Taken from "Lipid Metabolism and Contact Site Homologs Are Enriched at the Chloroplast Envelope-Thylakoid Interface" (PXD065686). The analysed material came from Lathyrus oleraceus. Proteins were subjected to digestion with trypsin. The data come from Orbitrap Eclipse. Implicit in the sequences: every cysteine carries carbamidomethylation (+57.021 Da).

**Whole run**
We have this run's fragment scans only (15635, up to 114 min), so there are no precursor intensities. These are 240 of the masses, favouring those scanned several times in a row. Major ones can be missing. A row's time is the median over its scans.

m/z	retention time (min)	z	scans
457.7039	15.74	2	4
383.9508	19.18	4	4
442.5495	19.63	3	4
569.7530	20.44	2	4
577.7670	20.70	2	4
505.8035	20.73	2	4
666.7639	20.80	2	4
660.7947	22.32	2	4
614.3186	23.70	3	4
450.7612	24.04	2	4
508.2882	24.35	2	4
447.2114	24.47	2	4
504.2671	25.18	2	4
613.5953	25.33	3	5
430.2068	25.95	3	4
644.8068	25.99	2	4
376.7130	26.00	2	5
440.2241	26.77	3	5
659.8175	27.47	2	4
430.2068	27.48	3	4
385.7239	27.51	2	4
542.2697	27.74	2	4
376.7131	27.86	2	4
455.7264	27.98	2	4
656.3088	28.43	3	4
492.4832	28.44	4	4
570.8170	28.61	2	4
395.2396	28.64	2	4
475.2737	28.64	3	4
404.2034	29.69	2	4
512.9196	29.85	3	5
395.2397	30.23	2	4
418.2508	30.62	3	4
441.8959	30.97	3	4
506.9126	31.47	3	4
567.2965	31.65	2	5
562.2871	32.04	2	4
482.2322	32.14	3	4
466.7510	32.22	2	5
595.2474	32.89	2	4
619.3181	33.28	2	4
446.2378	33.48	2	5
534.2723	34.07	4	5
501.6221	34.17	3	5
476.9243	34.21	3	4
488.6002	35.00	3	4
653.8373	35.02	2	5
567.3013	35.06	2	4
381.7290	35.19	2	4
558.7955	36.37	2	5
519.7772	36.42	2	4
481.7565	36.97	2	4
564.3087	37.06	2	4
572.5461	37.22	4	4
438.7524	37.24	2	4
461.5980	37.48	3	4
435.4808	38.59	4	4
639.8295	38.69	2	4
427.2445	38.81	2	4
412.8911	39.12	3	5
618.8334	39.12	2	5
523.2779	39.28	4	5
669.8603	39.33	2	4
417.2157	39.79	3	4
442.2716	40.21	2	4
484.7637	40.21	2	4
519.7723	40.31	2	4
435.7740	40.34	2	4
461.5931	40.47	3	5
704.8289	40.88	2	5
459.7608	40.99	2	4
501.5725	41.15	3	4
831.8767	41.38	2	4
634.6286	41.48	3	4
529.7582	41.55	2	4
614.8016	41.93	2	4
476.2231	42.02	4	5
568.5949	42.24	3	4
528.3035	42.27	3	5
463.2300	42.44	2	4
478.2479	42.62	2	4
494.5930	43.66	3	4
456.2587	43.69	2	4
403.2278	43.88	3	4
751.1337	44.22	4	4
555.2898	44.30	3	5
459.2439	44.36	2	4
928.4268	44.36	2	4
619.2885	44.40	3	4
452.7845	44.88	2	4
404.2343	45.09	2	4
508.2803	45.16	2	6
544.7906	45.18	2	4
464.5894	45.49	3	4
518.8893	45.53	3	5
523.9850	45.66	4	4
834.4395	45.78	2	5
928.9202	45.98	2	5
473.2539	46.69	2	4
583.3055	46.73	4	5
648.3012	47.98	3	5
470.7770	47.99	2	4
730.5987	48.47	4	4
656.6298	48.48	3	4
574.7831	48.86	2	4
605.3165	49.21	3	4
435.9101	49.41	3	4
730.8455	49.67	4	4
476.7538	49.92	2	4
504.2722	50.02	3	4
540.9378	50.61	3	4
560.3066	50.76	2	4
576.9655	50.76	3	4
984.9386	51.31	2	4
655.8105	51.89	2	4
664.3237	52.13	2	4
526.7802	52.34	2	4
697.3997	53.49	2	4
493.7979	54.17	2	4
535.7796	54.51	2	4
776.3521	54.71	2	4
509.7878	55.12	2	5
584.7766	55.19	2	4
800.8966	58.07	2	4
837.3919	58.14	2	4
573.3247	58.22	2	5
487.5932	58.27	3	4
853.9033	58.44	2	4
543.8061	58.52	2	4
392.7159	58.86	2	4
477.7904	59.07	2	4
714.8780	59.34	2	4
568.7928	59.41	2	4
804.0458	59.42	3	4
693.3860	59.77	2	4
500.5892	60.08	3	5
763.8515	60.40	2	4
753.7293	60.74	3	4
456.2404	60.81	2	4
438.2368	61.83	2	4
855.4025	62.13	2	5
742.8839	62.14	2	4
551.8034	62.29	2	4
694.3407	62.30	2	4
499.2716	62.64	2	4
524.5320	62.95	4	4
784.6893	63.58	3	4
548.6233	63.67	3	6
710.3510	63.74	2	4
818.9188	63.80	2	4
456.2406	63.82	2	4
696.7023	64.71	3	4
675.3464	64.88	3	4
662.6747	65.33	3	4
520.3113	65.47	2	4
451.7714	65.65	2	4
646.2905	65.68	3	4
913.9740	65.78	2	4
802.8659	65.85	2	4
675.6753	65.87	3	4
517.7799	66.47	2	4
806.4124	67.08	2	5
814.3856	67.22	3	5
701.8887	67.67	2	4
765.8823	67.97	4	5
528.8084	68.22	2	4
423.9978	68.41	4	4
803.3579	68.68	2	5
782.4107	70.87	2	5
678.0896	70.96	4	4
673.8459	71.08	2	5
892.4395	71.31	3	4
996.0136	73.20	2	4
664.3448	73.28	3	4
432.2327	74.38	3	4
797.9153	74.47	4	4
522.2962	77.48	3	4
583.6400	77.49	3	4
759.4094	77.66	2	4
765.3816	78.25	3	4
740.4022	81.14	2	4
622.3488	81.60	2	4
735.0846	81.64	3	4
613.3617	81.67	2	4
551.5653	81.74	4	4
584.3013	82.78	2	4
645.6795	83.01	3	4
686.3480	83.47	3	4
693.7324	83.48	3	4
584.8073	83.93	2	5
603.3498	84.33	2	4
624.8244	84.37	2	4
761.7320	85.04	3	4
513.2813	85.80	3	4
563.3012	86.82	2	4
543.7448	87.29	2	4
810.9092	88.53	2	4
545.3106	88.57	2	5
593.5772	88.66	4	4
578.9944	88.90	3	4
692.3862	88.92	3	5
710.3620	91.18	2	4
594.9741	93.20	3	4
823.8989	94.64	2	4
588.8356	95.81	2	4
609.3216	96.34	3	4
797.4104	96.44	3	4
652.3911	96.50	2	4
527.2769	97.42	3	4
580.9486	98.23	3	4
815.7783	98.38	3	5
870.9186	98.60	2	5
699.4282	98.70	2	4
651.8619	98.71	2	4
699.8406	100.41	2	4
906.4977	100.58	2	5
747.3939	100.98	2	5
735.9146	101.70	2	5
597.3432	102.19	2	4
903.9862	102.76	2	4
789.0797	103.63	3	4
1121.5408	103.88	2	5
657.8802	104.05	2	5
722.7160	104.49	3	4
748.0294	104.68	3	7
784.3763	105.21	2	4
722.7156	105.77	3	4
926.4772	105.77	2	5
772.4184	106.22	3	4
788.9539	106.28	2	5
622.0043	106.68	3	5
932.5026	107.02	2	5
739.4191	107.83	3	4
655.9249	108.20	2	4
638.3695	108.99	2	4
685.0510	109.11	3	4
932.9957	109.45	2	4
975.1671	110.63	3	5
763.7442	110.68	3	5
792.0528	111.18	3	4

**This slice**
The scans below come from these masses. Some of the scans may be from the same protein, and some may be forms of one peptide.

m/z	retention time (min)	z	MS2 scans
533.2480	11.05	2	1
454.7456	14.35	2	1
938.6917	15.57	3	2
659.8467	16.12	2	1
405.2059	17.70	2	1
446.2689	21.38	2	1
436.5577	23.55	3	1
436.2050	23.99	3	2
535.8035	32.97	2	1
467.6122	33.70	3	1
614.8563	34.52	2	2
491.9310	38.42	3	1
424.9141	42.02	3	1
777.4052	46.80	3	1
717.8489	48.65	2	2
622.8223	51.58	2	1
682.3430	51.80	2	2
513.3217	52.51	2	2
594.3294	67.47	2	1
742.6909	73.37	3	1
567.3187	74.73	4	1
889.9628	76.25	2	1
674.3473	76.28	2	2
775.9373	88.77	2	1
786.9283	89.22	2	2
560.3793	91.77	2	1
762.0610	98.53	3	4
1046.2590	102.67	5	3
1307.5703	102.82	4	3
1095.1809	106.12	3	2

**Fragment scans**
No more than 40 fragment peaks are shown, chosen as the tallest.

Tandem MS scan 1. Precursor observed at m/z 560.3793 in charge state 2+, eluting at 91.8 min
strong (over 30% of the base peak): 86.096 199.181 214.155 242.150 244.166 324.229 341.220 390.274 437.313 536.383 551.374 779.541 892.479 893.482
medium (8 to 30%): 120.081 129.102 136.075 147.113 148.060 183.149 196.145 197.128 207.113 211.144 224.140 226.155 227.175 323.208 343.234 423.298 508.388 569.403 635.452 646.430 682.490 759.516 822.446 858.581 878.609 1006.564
Likeliest peptide: QLVPLLLVPK
Posterior probability: 99%
Other contenders: -
Protein: Enoyl reductase (ER) domain-containing protein (KIW84_034681, A0A9D4XZ89)
Marked peaks:
779.541  y7+
244.166  y2+
199.181  internal LL-CO
536.383  internal PLLLV
437.313  internal PLLL
390.274  y7++
214.155  a2+
86.096  Imm-L/I
242.150  b2+
551.374  p-H2O++
324.229  internal PLL
341.220  b3+
224.140  b2-H2O+
197.128  internal VP
323.208  b3-H2O+
227.175  internal LL
878.609  y8+
759.516  b7-H2O+
183.149  internal PL-CO
569.403  y5+
646.430  b6-H2O+
858.581  b8-H2O+
129.102  y1-H2O+
343.234  y3+
211.144  internal PL
147.113  y1+
423.298  internal LVPL
682.490  y6+
226.155  y2-H2O+

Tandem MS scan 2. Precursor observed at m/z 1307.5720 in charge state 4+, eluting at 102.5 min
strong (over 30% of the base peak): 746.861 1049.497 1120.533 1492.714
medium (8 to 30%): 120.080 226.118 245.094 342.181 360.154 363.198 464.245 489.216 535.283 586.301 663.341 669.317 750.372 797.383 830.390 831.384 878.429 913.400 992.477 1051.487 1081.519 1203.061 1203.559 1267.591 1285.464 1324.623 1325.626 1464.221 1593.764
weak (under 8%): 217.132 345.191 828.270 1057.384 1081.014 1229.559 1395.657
Likeliest peptide: no reliable match

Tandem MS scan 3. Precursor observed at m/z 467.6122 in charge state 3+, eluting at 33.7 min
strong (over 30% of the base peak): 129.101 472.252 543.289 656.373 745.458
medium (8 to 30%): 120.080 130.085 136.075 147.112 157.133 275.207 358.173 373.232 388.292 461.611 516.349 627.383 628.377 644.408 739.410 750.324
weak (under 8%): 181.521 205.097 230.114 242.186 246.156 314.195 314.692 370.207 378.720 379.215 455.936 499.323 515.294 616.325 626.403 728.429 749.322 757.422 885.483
Likeliest peptide: SRIDALTQQIKK
Posterior probability: 99%
Other contenders: -
Protein: Acetyl-coenzyme A carboxylase carboxyl transferase subunit alpha, chloroplastic (ACCA, Q41008)
Marked peaks:
543.289  b5+
656.373  b6+
472.252  b4+
129.101  y1-H2O+
745.458  y6+
627.383  y5-NH3+
628.377  a6+
275.207  y2+
147.112  y1+
644.408  y5+
130.085  y1-NH3+
388.292  y3+
516.349  y4+
373.232  y6++
739.410  b7-H2O+
358.173  internal TQQ
461.611  p-H2O+++
757.422  b7+
885.483  b8+
230.114  internal TQ
499.323  y4-NH3+
728.429  y6-NH3+
379.215  b7++
242.186  internal IK
515.294  a5+
314.195  y5-NH3++
370.207  b7-H2O++

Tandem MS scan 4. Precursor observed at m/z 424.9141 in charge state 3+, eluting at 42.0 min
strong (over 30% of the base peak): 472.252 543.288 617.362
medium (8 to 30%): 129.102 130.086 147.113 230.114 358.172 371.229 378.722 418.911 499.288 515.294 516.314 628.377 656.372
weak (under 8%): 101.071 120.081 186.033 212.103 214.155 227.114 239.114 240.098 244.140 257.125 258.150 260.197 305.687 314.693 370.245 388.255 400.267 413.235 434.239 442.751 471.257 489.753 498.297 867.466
Against scan 3, this peptide measures about 128.09 Da lighter. The peaks in common include that scan's b4+, b5+, b6+ and y1+. Shifted by that mass: that scan's y3+ to 260.197 (y2+ here), y4+ to 388.255 (y3+ here), y5+ to 516.314 (y4+ here), y6+ to 617.362 (y5+ here).
Likeliest peptide: SRIDALTQQIK
Posterior probability: 99%
Other contenders: -
Protein: Acetyl-coenzyme A carboxylase carboxyl transferase subunit alpha, chloroplastic (ACCA, Q41008)
Marked peaks:
543.288  b5+
472.252  b4+
617.362  y5+
656.372  b6+
499.288  y4-NH3+
358.172  internal TQQ
147.113  y1+
129.102  y1-H2O+
516.314  y4+
628.377  a6+
230.114  internal TQ
371.229  y3-NH3+
515.294  a5+
418.911  p-H2O+++
130.086  y1-NH3+
227.114  b2-NH3+
434.239  b8-H2O++
388.255  y3+
260.197  y2+
370.245  y3-H2O+
244.140  b2+
471.257  internal LTQQ
867.466  b8-H2O+
101.071  Imm-Q
212.103  internal TQ-H2O
257.125  internal QQ

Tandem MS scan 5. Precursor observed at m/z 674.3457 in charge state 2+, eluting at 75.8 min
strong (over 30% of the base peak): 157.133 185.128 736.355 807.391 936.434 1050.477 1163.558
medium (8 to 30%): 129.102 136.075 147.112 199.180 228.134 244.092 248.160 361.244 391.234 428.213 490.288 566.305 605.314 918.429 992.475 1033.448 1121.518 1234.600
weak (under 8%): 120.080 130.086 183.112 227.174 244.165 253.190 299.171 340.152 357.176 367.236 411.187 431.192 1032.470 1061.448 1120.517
Likeliest peptide: IAINEAMDELTK
Posterior probability: 99%
Other contenders: -
Protein: Acetyl-coenzyme A carboxylase carboxyl transferase subunit alpha, chloroplastic (ACCA, Q41008)
Marked peaks:
1050.477  y9+
807.391  y7+
185.128  b2+
736.355  y6+
157.133  a2+
936.434  y8+
1163.558  y10+
1234.600  y11+
605.314  y5+
1033.448  y9-NH3+
248.160  y2+
490.288  y4+
129.102  y1-H2O+
228.134  internal IN
918.429  y8-H2O+
361.244  y3+
244.092  internal NE
428.213  internal AINE
147.112  y1+
357.176  internal INE
1032.470  y9-H2O+
130.086  y1-NH3+
299.171  internal AIN

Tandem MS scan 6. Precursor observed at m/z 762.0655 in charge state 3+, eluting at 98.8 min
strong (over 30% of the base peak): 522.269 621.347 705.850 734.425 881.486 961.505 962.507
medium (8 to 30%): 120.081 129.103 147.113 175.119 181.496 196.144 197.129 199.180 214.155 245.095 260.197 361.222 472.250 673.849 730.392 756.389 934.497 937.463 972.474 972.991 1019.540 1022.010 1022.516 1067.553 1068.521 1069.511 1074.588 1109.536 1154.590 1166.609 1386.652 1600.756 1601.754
Likeliest peptide: unassigned
Some peaks fit a peptide that may have been co-isolated: QLVASGKPDSFSGEFLVPSYR, charge 3, m/z 762.06; its peaks: y1+ 175.119, y4+ 522.269, y7+ 881.486, y9+ 1067.553, y10+ 1154.590, y14+ 1600.756

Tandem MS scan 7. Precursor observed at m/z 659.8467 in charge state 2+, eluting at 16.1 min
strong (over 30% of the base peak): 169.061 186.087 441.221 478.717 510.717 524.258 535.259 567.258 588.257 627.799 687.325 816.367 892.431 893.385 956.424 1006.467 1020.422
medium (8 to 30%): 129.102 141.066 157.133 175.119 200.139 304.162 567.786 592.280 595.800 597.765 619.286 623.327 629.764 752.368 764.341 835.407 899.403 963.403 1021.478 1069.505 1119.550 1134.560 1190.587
Likeliest peptide: KAILEGEDSSAAK
Posterior probability: 90%
Other contenders: -
Protein: a variant or close relative of Acetyl-coenzyme A carboxylase carboxyl transferase subunit alpha, chloroplastic (ACCA, Q41008)
Marked peaks:
1006.467  y10+
893.385  y9+
129.102  y1-H2O+
764.341  y8+
595.800  y12++
1119.550  y11+
200.139  b2+
1190.587  y12+

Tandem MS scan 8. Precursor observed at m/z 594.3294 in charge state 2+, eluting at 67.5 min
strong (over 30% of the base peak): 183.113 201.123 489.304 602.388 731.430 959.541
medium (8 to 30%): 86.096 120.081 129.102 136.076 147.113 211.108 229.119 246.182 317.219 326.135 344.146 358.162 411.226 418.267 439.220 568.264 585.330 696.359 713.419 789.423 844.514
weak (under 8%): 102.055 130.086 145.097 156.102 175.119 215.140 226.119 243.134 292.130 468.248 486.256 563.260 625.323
Likeliest peptide: EVDLELATAVK
Posterior probability: 99%
Other contenders: -
Protein: Acetyl-coenzyme A carboxylase carboxyl transferase subunit alpha, chloroplastic (ACCA, Q41008)
Marked peaks:
201.123  a2+
731.430  y7+
959.541  y9+
602.388  y6+
489.304  y5+
326.135  b3-H2O+
844.514  y8+
418.267  y4+
229.119  b2+
211.108  b2-H2O+
86.096  Imm-L/I
439.220  b4-H2O+
358.162  internal DLE
317.219  y3+
129.102  y1-H2O+
147.113  y1+
713.419  y7-H2O+
568.264  b5-H2O+
246.182  y2+
344.146  b3+
585.330  p-H2O++
243.134  internal LE
130.086  y1-NH3+
215.140  internal LE-CO
102.055  a1+

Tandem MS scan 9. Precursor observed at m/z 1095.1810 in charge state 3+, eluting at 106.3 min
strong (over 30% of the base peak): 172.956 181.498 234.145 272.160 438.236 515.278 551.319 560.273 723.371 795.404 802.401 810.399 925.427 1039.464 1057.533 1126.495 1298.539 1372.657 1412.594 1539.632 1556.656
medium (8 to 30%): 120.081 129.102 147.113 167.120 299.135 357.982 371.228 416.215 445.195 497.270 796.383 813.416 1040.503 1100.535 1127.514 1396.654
Likeliest peptide: TGLVGSPSNPFLSDLEIGSNGDSNDSGDLGFSK
Posterior probability: 99%
Other contenders: -
Protein: Uncharacterized protein (KIW84_053031, A0A9D5AG35)
Marked peaks:
438.236  y4+
1556.656  y16+
1126.495  y11+
234.145  y2+
1298.539  y13+
272.160  b3+
810.399  y8+
551.319  y5+
723.371  y7+
925.427  y9+
1372.657  b14+
1039.464  y10+
1412.594  y14+
795.404  b9-H2O+
515.278  b6+
1057.533  b11+
560.273  internal PFLSD
1539.632  y16-NH3+
497.270  b6-H2O+
371.228  b4+
813.416  b9+
299.135  internal PSN
445.195  internal SDLE
796.383  b9-NH3+
147.113  y1+
1040.503  b11-NH3+
129.102  y1-H2O+
120.081  Imm-F

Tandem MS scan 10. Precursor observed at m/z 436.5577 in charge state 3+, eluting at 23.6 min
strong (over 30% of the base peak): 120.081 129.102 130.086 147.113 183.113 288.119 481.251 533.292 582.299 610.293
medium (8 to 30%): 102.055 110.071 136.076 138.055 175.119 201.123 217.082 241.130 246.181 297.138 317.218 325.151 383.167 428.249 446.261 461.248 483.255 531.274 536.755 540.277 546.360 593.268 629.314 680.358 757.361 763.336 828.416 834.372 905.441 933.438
Likeliest peptide: EVNREFSEAVK
Posterior probability: 99%
Other contenders: -
Protein: Acetyl-coenzyme A carboxylase carboxyl transferase subunit alpha, chloroplastic (ACCA, Q41008)
Marked peaks:
120.081  Imm-F
610.293  b5-H2O+
533.292  y5+
481.251  b4-H2O+
147.113  y1+
129.102  y1-H2O+
288.119  internal SEA
130.086  y1-NH3+
317.218  y3+
540.277  y9++
246.181  y2+
201.123  a2+
217.082  internal SE
446.261  y4+
102.055  a1+
325.151  b3-H2O+
757.361  b6-H2O+
531.274  y9-H2O++
428.249  y4-H2O+
241.130  b4-H2O++
680.358  y6+
483.255  y8++

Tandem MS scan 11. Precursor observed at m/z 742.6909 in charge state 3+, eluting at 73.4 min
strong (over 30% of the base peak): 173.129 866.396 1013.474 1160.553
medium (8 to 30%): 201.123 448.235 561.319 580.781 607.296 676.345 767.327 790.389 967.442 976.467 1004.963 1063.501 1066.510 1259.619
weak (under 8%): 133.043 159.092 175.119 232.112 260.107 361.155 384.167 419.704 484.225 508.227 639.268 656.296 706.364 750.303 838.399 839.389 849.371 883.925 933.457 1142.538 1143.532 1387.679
Likeliest peptide: TVCVNQHQVPSWNDICLR
Posterior probability: 99%
Other contenders: -
Protein: Uncharacterized protein (KIW84_063753, A0A9D4WAC1)
Marked peaks:
1160.553  y9+
173.129  a2+
1013.474  y16++
790.389  y6+
1063.501  y8+
580.781  y9++
561.319  y4+
1066.510  b9+
976.467  y7+
201.123  b2+
676.345  y5+
1259.619  y10+
967.442  b8+
1004.963  y16-NH3++
448.235  y3+
1387.679  y11+
361.155  b3+
159.092  Imm-W
133.043  Imm-C(cam)
1143.532  y9-NH3+
232.112  internal VC-CO
839.389  b7+
484.225  b8++
508.227  internal NQHQ
933.457  y15++
883.925  y14++
1142.538  y9-H2O+
260.107  internal VC
175.119  y1+

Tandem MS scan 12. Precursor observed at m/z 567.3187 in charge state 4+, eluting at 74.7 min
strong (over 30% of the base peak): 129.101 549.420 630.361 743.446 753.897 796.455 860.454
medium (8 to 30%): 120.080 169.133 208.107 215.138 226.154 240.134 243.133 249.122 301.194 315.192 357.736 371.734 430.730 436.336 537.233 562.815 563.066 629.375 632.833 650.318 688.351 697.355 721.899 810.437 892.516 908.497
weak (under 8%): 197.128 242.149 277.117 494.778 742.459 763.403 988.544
Likeliest peptide: QPPKPVILEFEKPLINM(ox)EK
Posterior probability: 99%
Other contenders: -
Protein: Acetyl-coenzyme A carboxylase carboxyl transferase subunit alpha, chloroplastic (ACCA, Q41008)
Marked peaks:
860.454  y7+
129.101  y1-H2O+
630.361  b6-NH3+
743.446  b7-NH3+
796.455  y7-CH4SO+
753.897  y12++
697.355  y11++
226.154  internal PK
632.833  y10++
537.233  y4+
688.351  y11-H2O++
650.318  y5+
208.107  b2-H2O+
430.730  y7++
563.066  p-NH3++++
243.133  internal LE
810.437  y13++
908.497  y15++
169.133  internal PV-CO
371.734  b7-H2O++
249.122  internal EF-CO
120.080  Imm-F
215.138  internal LE-CO
721.899  y12-CH4SO++
315.192  b6-H2O++
629.375  b6-H2O+
562.815  p-H2O++++
988.544  y8+
197.128  internal PV
763.403  y6+
494.778  y8++
277.117  internal EF
742.459  b7-H2O+

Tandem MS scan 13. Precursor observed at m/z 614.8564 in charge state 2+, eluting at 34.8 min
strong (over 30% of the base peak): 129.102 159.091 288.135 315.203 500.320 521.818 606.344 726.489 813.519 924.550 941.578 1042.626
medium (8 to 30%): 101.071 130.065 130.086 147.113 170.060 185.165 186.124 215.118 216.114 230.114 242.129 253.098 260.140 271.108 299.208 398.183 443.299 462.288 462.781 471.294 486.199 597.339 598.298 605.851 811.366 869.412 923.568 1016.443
Likeliest peptide: WTQSLLGKPAK
Posterior probability: 99%
Other contenders: -
Protein: Uncharacterized protein (KIW84_053031, A0A9D5AG35)
Marked peaks:
813.519  y8+
315.203  y3+
159.091  Imm-W
941.578  y9+
500.320  y5+
606.344  p-NH3++
1042.626  y10+
924.550  y9-NH3+
726.489  y7+
521.818  y10++
129.102  y1-H2O+
288.135  b2+
462.288  y9-H2O++
260.140  a2+
462.781  y9-NH3++
186.124  internal GK
147.113  y1+
398.183  b3-H2O+
605.851  p-H2O++
471.294  y9++
299.208  internal LGK
923.568  y9-H2O+
598.298  b5-H2O+
230.114  internal TQ
443.299  y4+
101.071  Imm-Q
486.199  b4-NH3+
130.086  y1-NH3+

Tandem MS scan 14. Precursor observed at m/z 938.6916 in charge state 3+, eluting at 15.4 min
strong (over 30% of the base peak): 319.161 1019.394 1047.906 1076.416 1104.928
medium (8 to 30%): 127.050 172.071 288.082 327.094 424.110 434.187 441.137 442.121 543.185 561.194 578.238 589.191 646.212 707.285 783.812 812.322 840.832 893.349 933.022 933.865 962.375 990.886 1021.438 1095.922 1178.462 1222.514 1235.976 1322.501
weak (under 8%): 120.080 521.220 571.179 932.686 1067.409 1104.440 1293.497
Likeliest peptide: none found

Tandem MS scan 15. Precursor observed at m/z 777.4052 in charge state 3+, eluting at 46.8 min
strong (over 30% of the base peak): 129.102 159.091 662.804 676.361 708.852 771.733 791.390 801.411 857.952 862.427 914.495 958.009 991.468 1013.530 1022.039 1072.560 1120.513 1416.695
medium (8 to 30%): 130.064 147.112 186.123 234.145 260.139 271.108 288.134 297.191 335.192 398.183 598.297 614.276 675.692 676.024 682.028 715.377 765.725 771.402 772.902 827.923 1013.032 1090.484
Compared with scan 13, the neutral mass is about 1101.50 Da heavier. Shared peaks include scan 13's b2+ and y1+. Shifted by that mass, divided by the ion's charge: scan 13's y3+ to 1416.695 (y14+ here), y9++ to 1022.039 (y20++ here), y10++ to 1072.560 (y21++ here).
Likeliest peptide: WTQSLLGKPAKEEAN(deam)GGNLTSK
Posterior probability: 99%
Other contenders: -
Protein: Uncharacterized protein (KIW84_053031, A0A9D5AG35)
Marked peaks:
676.361  y7+
857.952  y17++
159.091  Imm-W
958.009  y19++
801.411  y16++
791.390  y8+
708.852  y14++
771.733  p-NH3+++
1022.039  y20++
1416.695  y14+
862.427  y9+
129.102  y1-H2O+
1072.560  y21++
1013.530  y20-NH3++
1120.513  y11+
991.468  y10+
288.134  b2+
186.123  internal GK
234.145  y2+
335.192  y3+
260.139  a2+
398.183  b3-H2O+
771.402  p-H2O+++
715.377  y21+++
772.902  y15++
297.191  internal KPA
1013.032  y20-H2O++
598.297  b5-H2O+
827.923  b15++
147.112  y1+

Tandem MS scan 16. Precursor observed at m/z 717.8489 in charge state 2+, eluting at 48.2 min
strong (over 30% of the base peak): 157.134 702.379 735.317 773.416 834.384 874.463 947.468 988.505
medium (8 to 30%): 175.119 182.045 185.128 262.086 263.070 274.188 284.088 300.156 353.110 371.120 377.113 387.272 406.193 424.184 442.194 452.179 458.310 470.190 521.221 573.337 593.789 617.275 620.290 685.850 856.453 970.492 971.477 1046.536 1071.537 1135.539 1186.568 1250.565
Likeliest peptide: ALDM(ox)NTAEDAIVR
Posterior probability: 99%
Other contenders: -
Protein: Thiamine thiazole synthase, chloroplastic (THI1, A0A9D4WFD5)
Marked peaks:
773.416  y7+
988.505  y9+
874.463  y8+
702.379  y6+
157.134  a2+
458.310  y4+
300.156  b3+
573.337  y5+
175.119  y1+
263.070  internal DM(ox)
971.477  y9-NH3+
274.188  y2+
1186.568  y11-CH4SO+
1250.565  y11+
617.275  y11-NH3++
856.453  y8-H2O+
970.492  y9-H2O+
1135.539  y10+
685.850  p-CH4SO++
387.272  y3+
185.128  b2+
377.113  internal DM(ox)N
262.086  internal M(ox)N
Further peaks fit a co-eluting peptide: EGDSVIVDVDSDGK, charge 2, m/z 717.83; its peaks: y4+ 406.193, y5+ 521.221, y6+ 620.290, y7+ 735.317, y8+ 834.384, y9+ 947.468, y10+ 1046.536

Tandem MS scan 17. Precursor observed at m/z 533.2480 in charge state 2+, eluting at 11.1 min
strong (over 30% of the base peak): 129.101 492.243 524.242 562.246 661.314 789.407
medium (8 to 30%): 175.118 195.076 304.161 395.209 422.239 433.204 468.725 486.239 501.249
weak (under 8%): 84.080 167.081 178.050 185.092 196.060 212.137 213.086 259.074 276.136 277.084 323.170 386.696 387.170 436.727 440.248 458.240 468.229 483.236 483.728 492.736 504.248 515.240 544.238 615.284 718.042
Likeliest peptide: EM(ox)KVEEER
Posterior probability: 99%
Other contenders: -
Protein: a variant or close relative of Large ribosomal subunit protein bL9c (RPL9, P11894)
Marked peaks:
524.242  p-H2O++
562.246  y4+
661.314  y5+
789.407  y6+
501.249  p-CH4SO++
304.161  y2+
395.209  y6++
433.204  y3+
468.725  y7++
175.118  y1+
486.239  b4-H2O+
259.074  b2-H2O+
84.080  Imm-K-NH3
213.086  b2-CH4SO+
436.727  y7-CH4SO++
277.084  b2+
544.238  y4-H2O+
386.696  y6-NH3++
387.170  b3-H2O+
440.248  b4-CH4SO+
276.136  internal M(ox)K
615.284  b5-H2O+
504.248  b4+

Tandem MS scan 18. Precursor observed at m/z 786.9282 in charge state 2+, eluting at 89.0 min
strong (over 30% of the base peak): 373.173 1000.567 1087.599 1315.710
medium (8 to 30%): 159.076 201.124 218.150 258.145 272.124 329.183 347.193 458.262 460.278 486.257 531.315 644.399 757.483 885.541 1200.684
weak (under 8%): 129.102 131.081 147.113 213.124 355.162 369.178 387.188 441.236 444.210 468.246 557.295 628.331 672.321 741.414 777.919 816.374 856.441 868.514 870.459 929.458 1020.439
Likeliest peptide: TGVDLSDQILALEAK
Posterior probability: 99%
Other contenders: -
Protein: Acetyl-coenzyme A carboxylase carboxyl transferase subunit alpha, chloroplastic (ACCA, Q41008)
Marked peaks:
1087.599  y10+
1315.710  y12+
373.173  b4+
1000.567  y9+
644.399  y6+
1200.684  y11+
531.315  y5+
460.278  y4+
159.076  b2+
218.150  y2+
885.541  y8+
757.483  y7+
347.193  y3+
458.262  a5+
258.145  b3+
329.183  y3-H2O+
486.257  b5+
201.124  y2-NH3+
272.124  internal GVD
355.162  b4-H2O+
868.514  y8-NH3+
129.102  y1-H2O+
131.081  a2+
929.458  b9+
147.113  y1+
777.919  p-H2O++
468.246  b5-H2O+
444.210  internal LSDQ
816.374  b8+

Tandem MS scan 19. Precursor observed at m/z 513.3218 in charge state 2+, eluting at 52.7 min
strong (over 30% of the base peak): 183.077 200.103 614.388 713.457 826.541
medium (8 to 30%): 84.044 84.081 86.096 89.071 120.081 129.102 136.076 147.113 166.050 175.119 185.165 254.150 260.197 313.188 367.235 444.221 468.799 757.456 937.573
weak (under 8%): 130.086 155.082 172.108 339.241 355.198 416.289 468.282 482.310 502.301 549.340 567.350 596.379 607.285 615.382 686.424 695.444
Likeliest peptide: AQLVTPGVLK
Posterior probability: 99%
Other contenders: -
Protein: Large ribosomal subunit protein bL9c (RPL9, P11894)
Marked peaks:
826.541  y8+
200.103  b2+
614.388  y6+
183.077  b2-NH3+
713.457  y7+
313.188  b3+
129.102  y1-H2O+
86.096  Imm-L/I
84.081  Imm-K-NH3
367.235  internal PGVL
260.197  y2+
254.150  internal PGV
937.573  y9-NH3+
468.799  y9-H2O++
84.044  Imm-Q-NH3
147.113  y1+
155.082  internal PG
130.086  y1-NH3+
596.379  y6-H2O+
355.198  internal VTPG
172.108  a2+
416.289  y4+
695.444  y7-H2O+

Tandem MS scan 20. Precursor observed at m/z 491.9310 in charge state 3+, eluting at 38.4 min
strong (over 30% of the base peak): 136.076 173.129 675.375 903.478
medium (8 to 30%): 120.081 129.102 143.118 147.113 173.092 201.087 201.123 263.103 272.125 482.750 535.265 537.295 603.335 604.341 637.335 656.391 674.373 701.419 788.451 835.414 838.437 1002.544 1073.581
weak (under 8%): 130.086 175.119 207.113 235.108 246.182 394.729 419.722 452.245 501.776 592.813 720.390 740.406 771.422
Likeliest peptide: SLAEAVDSPSLKEK
Posterior probability: 99%
Other contenders: -
Protein: Acetyl-coenzyme A carboxylase carboxyl transferase subunit alpha, chloroplastic (ACCA, Q41008)
Marked peaks:
173.129  a2+
903.478  y8+
701.419  y6+
201.087  internal AE
788.451  y7+
272.125  internal AEA
173.092  internal AE-CO
201.123  b2+
1073.581  y10+
1002.544  y9+
129.102  y1-H2O+
637.335  y12++
537.295  y10++
147.113  y1+
592.813  y11-H2O++
501.776  y9++
130.086  y1-NH3+
394.729  y7++
771.422  y7-NH3+
452.245  y8++

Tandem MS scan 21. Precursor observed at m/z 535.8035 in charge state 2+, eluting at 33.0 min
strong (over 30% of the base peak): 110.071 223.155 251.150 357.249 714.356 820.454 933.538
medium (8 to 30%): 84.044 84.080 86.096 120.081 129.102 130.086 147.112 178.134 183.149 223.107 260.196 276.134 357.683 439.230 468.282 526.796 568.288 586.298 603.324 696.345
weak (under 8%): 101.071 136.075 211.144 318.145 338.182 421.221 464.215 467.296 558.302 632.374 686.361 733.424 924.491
Likeliest peptide: HLSTFQPLK
Posterior probability: 99%
Other contenders: -
Protein: Acetyl-coenzyme A carboxylase carboxyl transferase subunit alpha, chloroplastic (ACCA, Q41008)
Marked peaks:
820.454  y7+
110.071  Imm-H
251.150  b2+
223.155  a2+
357.249  y3+
714.356  b6+
933.538  y8+
147.112  y1+
586.298  b5+
129.102  y1-H2O+
120.081  Imm-F
183.149  internal PL-CO
130.086  y1-NH3+
84.080  Imm-K-NH3
526.796  p-H2O++
357.683  b6++
84.044  Imm-Q-NH3
439.230  b4+
86.096  Imm-L/I
696.345  b6-H2O+
468.282  y4-NH3+
260.196  y2+
276.134  internal FQ
568.288  b5-H2O+
211.144  internal PL
558.302  a5+
924.491  b8+
101.071  Imm-Q
733.424  y6+
464.215  internal STFQ
632.374  y5+
421.221  b4-H2O+
338.182  b3+
467.296  y4-H2O+
686.361  a6+

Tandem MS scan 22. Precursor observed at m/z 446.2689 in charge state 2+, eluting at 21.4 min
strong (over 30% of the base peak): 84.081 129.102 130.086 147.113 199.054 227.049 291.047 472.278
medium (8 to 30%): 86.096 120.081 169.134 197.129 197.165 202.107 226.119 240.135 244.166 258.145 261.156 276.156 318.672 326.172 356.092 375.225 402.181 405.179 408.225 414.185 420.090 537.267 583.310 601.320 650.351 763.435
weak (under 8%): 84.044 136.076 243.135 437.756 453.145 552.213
Likeliest peptide: KIIEFNK
Posterior probability: 99%
Other contenders: -
Protein: Acetyl-coenzyme A carboxylase carboxyl transferase subunit alpha, chloroplastic (ACCA, Q41008)
Marked peaks:
129.102  y1-H2O+
84.081  Imm-K-NH3
147.113  y1+
130.086  y1-NH3+
650.351  y5+
86.096  Imm-L/I
408.225  y3+
120.081  Imm-F
261.156  y2+
763.435  y6+
537.267  y4+
84.044  Imm-E-H2O
437.756  p-NH3++

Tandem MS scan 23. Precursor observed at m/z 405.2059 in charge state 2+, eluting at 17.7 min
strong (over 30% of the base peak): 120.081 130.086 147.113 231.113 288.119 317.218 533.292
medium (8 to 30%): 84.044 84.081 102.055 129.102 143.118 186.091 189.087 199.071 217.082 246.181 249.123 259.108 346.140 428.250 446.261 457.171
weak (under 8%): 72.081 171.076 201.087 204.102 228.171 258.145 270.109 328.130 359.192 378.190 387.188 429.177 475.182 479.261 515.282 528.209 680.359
Against scan 10, the neutral mass is about 498.25 Da lighter. Recurring here: that scan's y1+, y2+, y3+, y4+, y5+ and y6+.
Likeliest peptide: EFSEAVK
Posterior probability: 99%
Other contenders: -
Protein: Acetyl-coenzyme A carboxylase carboxyl transferase subunit alpha, chloroplastic (ACCA, Q41008)
Marked peaks:
120.081  Imm-F
533.292  y5+
147.113  y1+
288.119  internal SEA
317.218  y3+
130.086  y1-NH3+
217.082  internal SE
246.181  y2+
249.123  a2+
129.102  y1-H2O+
84.044  Imm-E-H2O
84.081  Imm-K-NH3
446.261  y4+
199.071  internal SE-H2O
102.055  a1+
428.250  y4-H2O+
259.108  b2-H2O+
189.087  internal SE-CO
346.140  b3-H2O+
515.282  y5-H2O+
387.188  internal SEAV
270.109  internal SEA-H2O
680.359  y6+
228.171  y2-H2O+
201.087  internal EA
475.182  b4-H2O+
258.145  y5-H2O++
72.081  Imm-V

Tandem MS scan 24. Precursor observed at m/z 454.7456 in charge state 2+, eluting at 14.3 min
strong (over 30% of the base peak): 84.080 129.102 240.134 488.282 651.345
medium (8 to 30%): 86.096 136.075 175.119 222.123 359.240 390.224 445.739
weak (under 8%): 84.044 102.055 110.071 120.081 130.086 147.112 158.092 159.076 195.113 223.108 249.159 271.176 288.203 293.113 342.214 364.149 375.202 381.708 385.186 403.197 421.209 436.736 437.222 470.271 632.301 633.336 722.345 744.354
Likeliest peptide: EKYEALR
Posterior probability: 99%
Other contenders: -
Protein: Acetyl-coenzyme A carboxylase carboxyl transferase subunit alpha, chloroplastic (ACCA, Q41008)
Marked peaks:
651.345  y5+
84.080  Imm-K-NH3
488.282  y4+
240.134  b2-H2O+
359.240  y3+
445.739  p-H2O++
175.119  y1+
136.075  Imm-Y
86.096  Imm-L/I
390.224  y6++
84.044  Imm-E-H2O
288.203  y2+
470.271  y4-H2O+
403.197  b3-H2O+
102.055  a1+
381.708  y6-NH3++
364.149  internal YEA
293.113  internal YE
421.209  b3+
158.092  y1-NH3+
271.176  y2-NH3+
633.336  y5-H2O+
342.214  y3-NH3+

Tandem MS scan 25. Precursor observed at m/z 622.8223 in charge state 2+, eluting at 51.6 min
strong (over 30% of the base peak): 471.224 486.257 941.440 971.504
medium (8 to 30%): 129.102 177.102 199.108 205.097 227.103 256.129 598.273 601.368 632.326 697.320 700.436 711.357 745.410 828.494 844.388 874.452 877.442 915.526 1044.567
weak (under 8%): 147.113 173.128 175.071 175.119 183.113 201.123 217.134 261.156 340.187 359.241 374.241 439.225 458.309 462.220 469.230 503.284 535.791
Likeliest peptide: SSVPEIEELNK
Posterior probability: 99%
Other contenders: -
Protein: Acetyl-coenzyme A carboxylase carboxyl transferase subunit alpha, chloroplastic (ACCA, Q41008)
Marked peaks:
486.257  y8++
971.504  y8+
745.410  y6+
256.129  b3-H2O+
874.452  y7+
227.103  internal PE
632.326  y5+
598.273  internal PEIEE
129.102  y1-H2O+
711.357  internal PEIEEL
199.108  internal PE-CO
340.187  internal PEI
503.284  y4+
175.071  b2+
469.230  internal PEIE
261.156  y2+
535.791  y9++
374.241  y3+
147.113  y1+

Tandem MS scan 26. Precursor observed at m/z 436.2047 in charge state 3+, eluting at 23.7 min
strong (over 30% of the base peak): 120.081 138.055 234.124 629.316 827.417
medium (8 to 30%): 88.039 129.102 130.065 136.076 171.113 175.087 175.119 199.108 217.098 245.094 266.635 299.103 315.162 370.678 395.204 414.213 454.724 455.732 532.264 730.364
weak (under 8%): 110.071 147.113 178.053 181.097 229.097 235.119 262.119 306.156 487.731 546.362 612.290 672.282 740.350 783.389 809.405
Likeliest peptide: NFAM(ox)PTPHGYR
Posterior probability: 99%
Other contenders: -
Protein: Acetyl-coenzyme A carboxylase carboxyl transferase subunit alpha, chloroplastic (ACCA, Q41008)
Marked peaks:
827.417  y7+
629.316  y5+
120.081  Imm-F
234.124  a2+
315.162  y5++
395.204  y3+
532.264  y4+
266.635  y4++
136.076  Imm-Y
175.119  y1+
455.732  y8-CH4SO++
730.364  y6+
414.213  y7++
171.113  internal PT-CO
245.094  b2-NH3+
199.108  internal PT
262.119  b2+
181.097  internal PT-H2O
612.290  y5-NH3+
809.405  y7-H2O+
487.731  y8++
235.119  internal PH
110.071  Imm-H

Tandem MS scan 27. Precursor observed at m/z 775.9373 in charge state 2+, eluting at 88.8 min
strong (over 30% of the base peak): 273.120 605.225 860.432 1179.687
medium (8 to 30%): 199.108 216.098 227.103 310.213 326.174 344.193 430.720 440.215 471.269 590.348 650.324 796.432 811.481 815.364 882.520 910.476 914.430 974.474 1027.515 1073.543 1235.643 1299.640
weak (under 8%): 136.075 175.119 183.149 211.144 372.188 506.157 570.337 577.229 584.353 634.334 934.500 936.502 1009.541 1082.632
Likeliest peptide: SQGVPSLANLLPGAAR
Posterior probability: 99%
Other contenders: -
Protein: ER membrane protein complex subunit 7 beta-sandwich domain-containing protein (KIW84_051074, A0A9D5AA84)
Marked peaks:
1179.687  y12+
273.120  b3+
471.269  y5+
590.348  y12++
344.193  a4+
216.098  b2+
882.520  y9+
811.481  y8+
584.353  y6+
372.188  b4+
1082.632  y11+
175.119  y1+
Further peaks fit a co-eluting peptide: M(ox)DENVPLVIPEVNPEAM(ox)AGIR, charge 3, m/z 776.05; its peaks: b4+ 506.157, b5+ 605.225, y6+ 634.334, b7+ 815.364, y8+ 860.432, b8+ 914.430, y9+ 974.474, b9+ 1027.515, y10+ 1073.543, y12+ 1299.640

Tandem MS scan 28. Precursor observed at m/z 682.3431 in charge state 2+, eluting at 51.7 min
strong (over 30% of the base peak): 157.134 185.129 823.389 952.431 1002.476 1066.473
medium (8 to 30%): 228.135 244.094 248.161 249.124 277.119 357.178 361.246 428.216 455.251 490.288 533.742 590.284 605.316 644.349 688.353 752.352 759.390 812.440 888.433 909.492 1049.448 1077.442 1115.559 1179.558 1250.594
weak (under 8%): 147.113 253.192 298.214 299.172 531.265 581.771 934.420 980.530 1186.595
Relative to scan 5, the neutral mass is about 15.99 Da heavier. Recurring here: that scan's b2+, y1+, y2+, y3+, y4+ and y5+. Shifted by that mass: scan 5's y6+ to 752.352, y7+ to 823.389, y8+ to 952.431, y9+ to 1066.473, y10+ to 1179.558.
Likeliest peptide: IAINEAM(ox)DELTK
Posterior probability: 99%
Other contenders: -
Protein: Acetyl-coenzyme A carboxylase carboxyl transferase subunit alpha, chloroplastic (ACCA, Q41008)
Marked peaks:
1066.473  y9+
823.389  y7+
185.129  b2+
157.134  a2+
952.431  y8+
1002.476  y9-CH4SO+
1179.558  y10+
752.352  y6+
759.390  y7-CH4SO+
605.316  y5+
1115.559  y10-CH4SO+
1250.594  y11+
248.161  y2+
888.433  y8-CH4SO+
228.135  internal IN
590.284  y10++
490.288  y4+
244.094  internal NE
428.216  internal AINE
1049.448  y9-NH3+
533.742  y9++
357.178  internal INE
361.246  y3+
688.353  y6-CH4SO+
1186.595  y11-CH4SO+
298.214  b3+
934.420  y8-H2O+
147.113  y1+
581.771  y10-NH3++
299.172  internal AIN

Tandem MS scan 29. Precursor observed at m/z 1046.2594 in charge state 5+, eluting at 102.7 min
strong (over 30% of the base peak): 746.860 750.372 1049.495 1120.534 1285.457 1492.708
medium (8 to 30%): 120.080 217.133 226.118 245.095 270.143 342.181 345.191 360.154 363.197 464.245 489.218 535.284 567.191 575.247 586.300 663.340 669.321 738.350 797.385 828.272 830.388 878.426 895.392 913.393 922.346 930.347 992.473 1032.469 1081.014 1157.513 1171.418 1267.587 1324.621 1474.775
Likeliest peptide: not identified

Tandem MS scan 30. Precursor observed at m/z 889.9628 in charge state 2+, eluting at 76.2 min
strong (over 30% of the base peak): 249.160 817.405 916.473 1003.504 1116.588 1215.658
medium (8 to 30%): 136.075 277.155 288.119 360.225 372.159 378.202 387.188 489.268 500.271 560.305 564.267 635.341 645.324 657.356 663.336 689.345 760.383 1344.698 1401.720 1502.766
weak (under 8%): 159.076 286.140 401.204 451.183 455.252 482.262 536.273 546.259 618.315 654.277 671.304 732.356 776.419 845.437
Likeliest peptide: YLTGEVLSVGAEAENVK
Posterior probability: 99%
Other contenders: -
Protein: Uncharacterized protein (KIW84_046253, A0A9D5AYE9)
Marked peaks:
1003.504  y10+
817.405  y8+
1116.588  y11+
249.160  a2+
916.473  y9+
1215.658  y12+
136.075  Imm-Y
1502.766  y15+
277.155  b2+
288.119  internal TGE
1401.720  y14+
560.305  y5+
564.267  b5+
387.188  internal TGEV
663.336  b6+
760.383  y7+
645.324  b6-H2O+
689.345  y6+
360.225  y3+
489.268  y4+
378.202  b3+
635.341  a6+
1344.698  y13+
546.259  b5-H2O+
536.273  a5+
286.140  internal GEV
401.204  internal LTGE
776.419  b7+
845.437  b8-H2O+
159.076  internal TG

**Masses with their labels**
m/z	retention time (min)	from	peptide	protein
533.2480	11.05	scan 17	EM(ox)KVEEER	a variant or close relative of RPL9
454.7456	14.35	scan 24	EKYEALR	ACCA
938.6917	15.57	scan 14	unlabelled	-
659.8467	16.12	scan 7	KAILEGEDSSAAK	a variant or close relative of ACCA
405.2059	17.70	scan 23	EFSEAVK	ACCA
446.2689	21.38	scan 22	KIIEFNK	ACCA
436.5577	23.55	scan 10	EVNREFSEAVK	ACCA
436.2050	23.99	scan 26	NFAM(ox)PTPHGYR	ACCA
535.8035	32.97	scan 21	HLSTFQPLK	ACCA
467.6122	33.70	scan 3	SRIDALTQQIKK	ACCA
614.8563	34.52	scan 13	WTQSLLGKPAK	Uncharacterized protein (A0A9D5AG35)
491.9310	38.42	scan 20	SLAEAVDSPSLKEK	ACCA
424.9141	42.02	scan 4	SRIDALTQQIK	ACCA
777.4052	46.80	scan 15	WTQSLLGKPAKEEAN(deam)GGNLTSK	Uncharacterized protein (A0A9D5AG35)
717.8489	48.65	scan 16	ALDM(ox)NTAEDAIVR	THI1
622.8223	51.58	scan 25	SSVPEIEELNK	ACCA
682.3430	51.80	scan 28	IAINEAM(ox)DELTK	ACCA
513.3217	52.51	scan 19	AQLVTPGVLK	RPL9
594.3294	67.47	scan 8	EVDLELATAVK	ACCA
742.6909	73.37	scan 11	TVCVNQHQVPSWNDICLR	Uncharacterized protein (A0A9D4WAC1)
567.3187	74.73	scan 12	QPPKPVILEFEKPLINM(ox)EK	ACCA
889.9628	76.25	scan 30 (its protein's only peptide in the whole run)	YLTGEVLSVGAEAENVK	Uncharacterized protein (A0A9D5AYE9) (rests on one peptide)
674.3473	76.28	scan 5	IAINEAMDELTK	ACCA
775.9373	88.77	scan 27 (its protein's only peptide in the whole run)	SQGVPSLANLLPGAAR	ER membrane protein complex subunit 7 beta-sandwich domain-containing protein (A0A9D5AA84) (rests on one peptide)
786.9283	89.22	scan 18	TGVDLSDQILALEAK	ACCA
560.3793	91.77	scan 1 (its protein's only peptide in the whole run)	QLVPLLLVPK	Enoyl reductase (ER) domain-containing protein (A0A9D4XZ89) (rests on one peptide)
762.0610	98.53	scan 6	unlabelled	-
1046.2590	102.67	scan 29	unlabelled	-
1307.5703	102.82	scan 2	unlabelled	-
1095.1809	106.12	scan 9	TGLVGSPSNPFLSDLEIGSNGDSNDSGDLGFSK	Uncharacterized protein (A0A9D5AG35)

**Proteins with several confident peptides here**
- Scans 3, 4, 5, 7, 8, 10, 12, 18, 20, 21, 22, 23, 24, 25, 26 and 28: 15 peptides of Acetyl-coenzyme A carboxylase carboxyl transferase subunit alpha, chloroplastic (ACCA, Q41008) or of its close relatives.
- Scans 9, 13 and 15: 3 peptides of Uncharacterized protein (KIW84_053031, A0A9D5AG35). These scans cover residues 83-137 of its 246 residues.
- Scans 17 and 19: 2 peptides of Large ribosomal subunit protein bL9c (RPL9, P11894) or of its close relatives.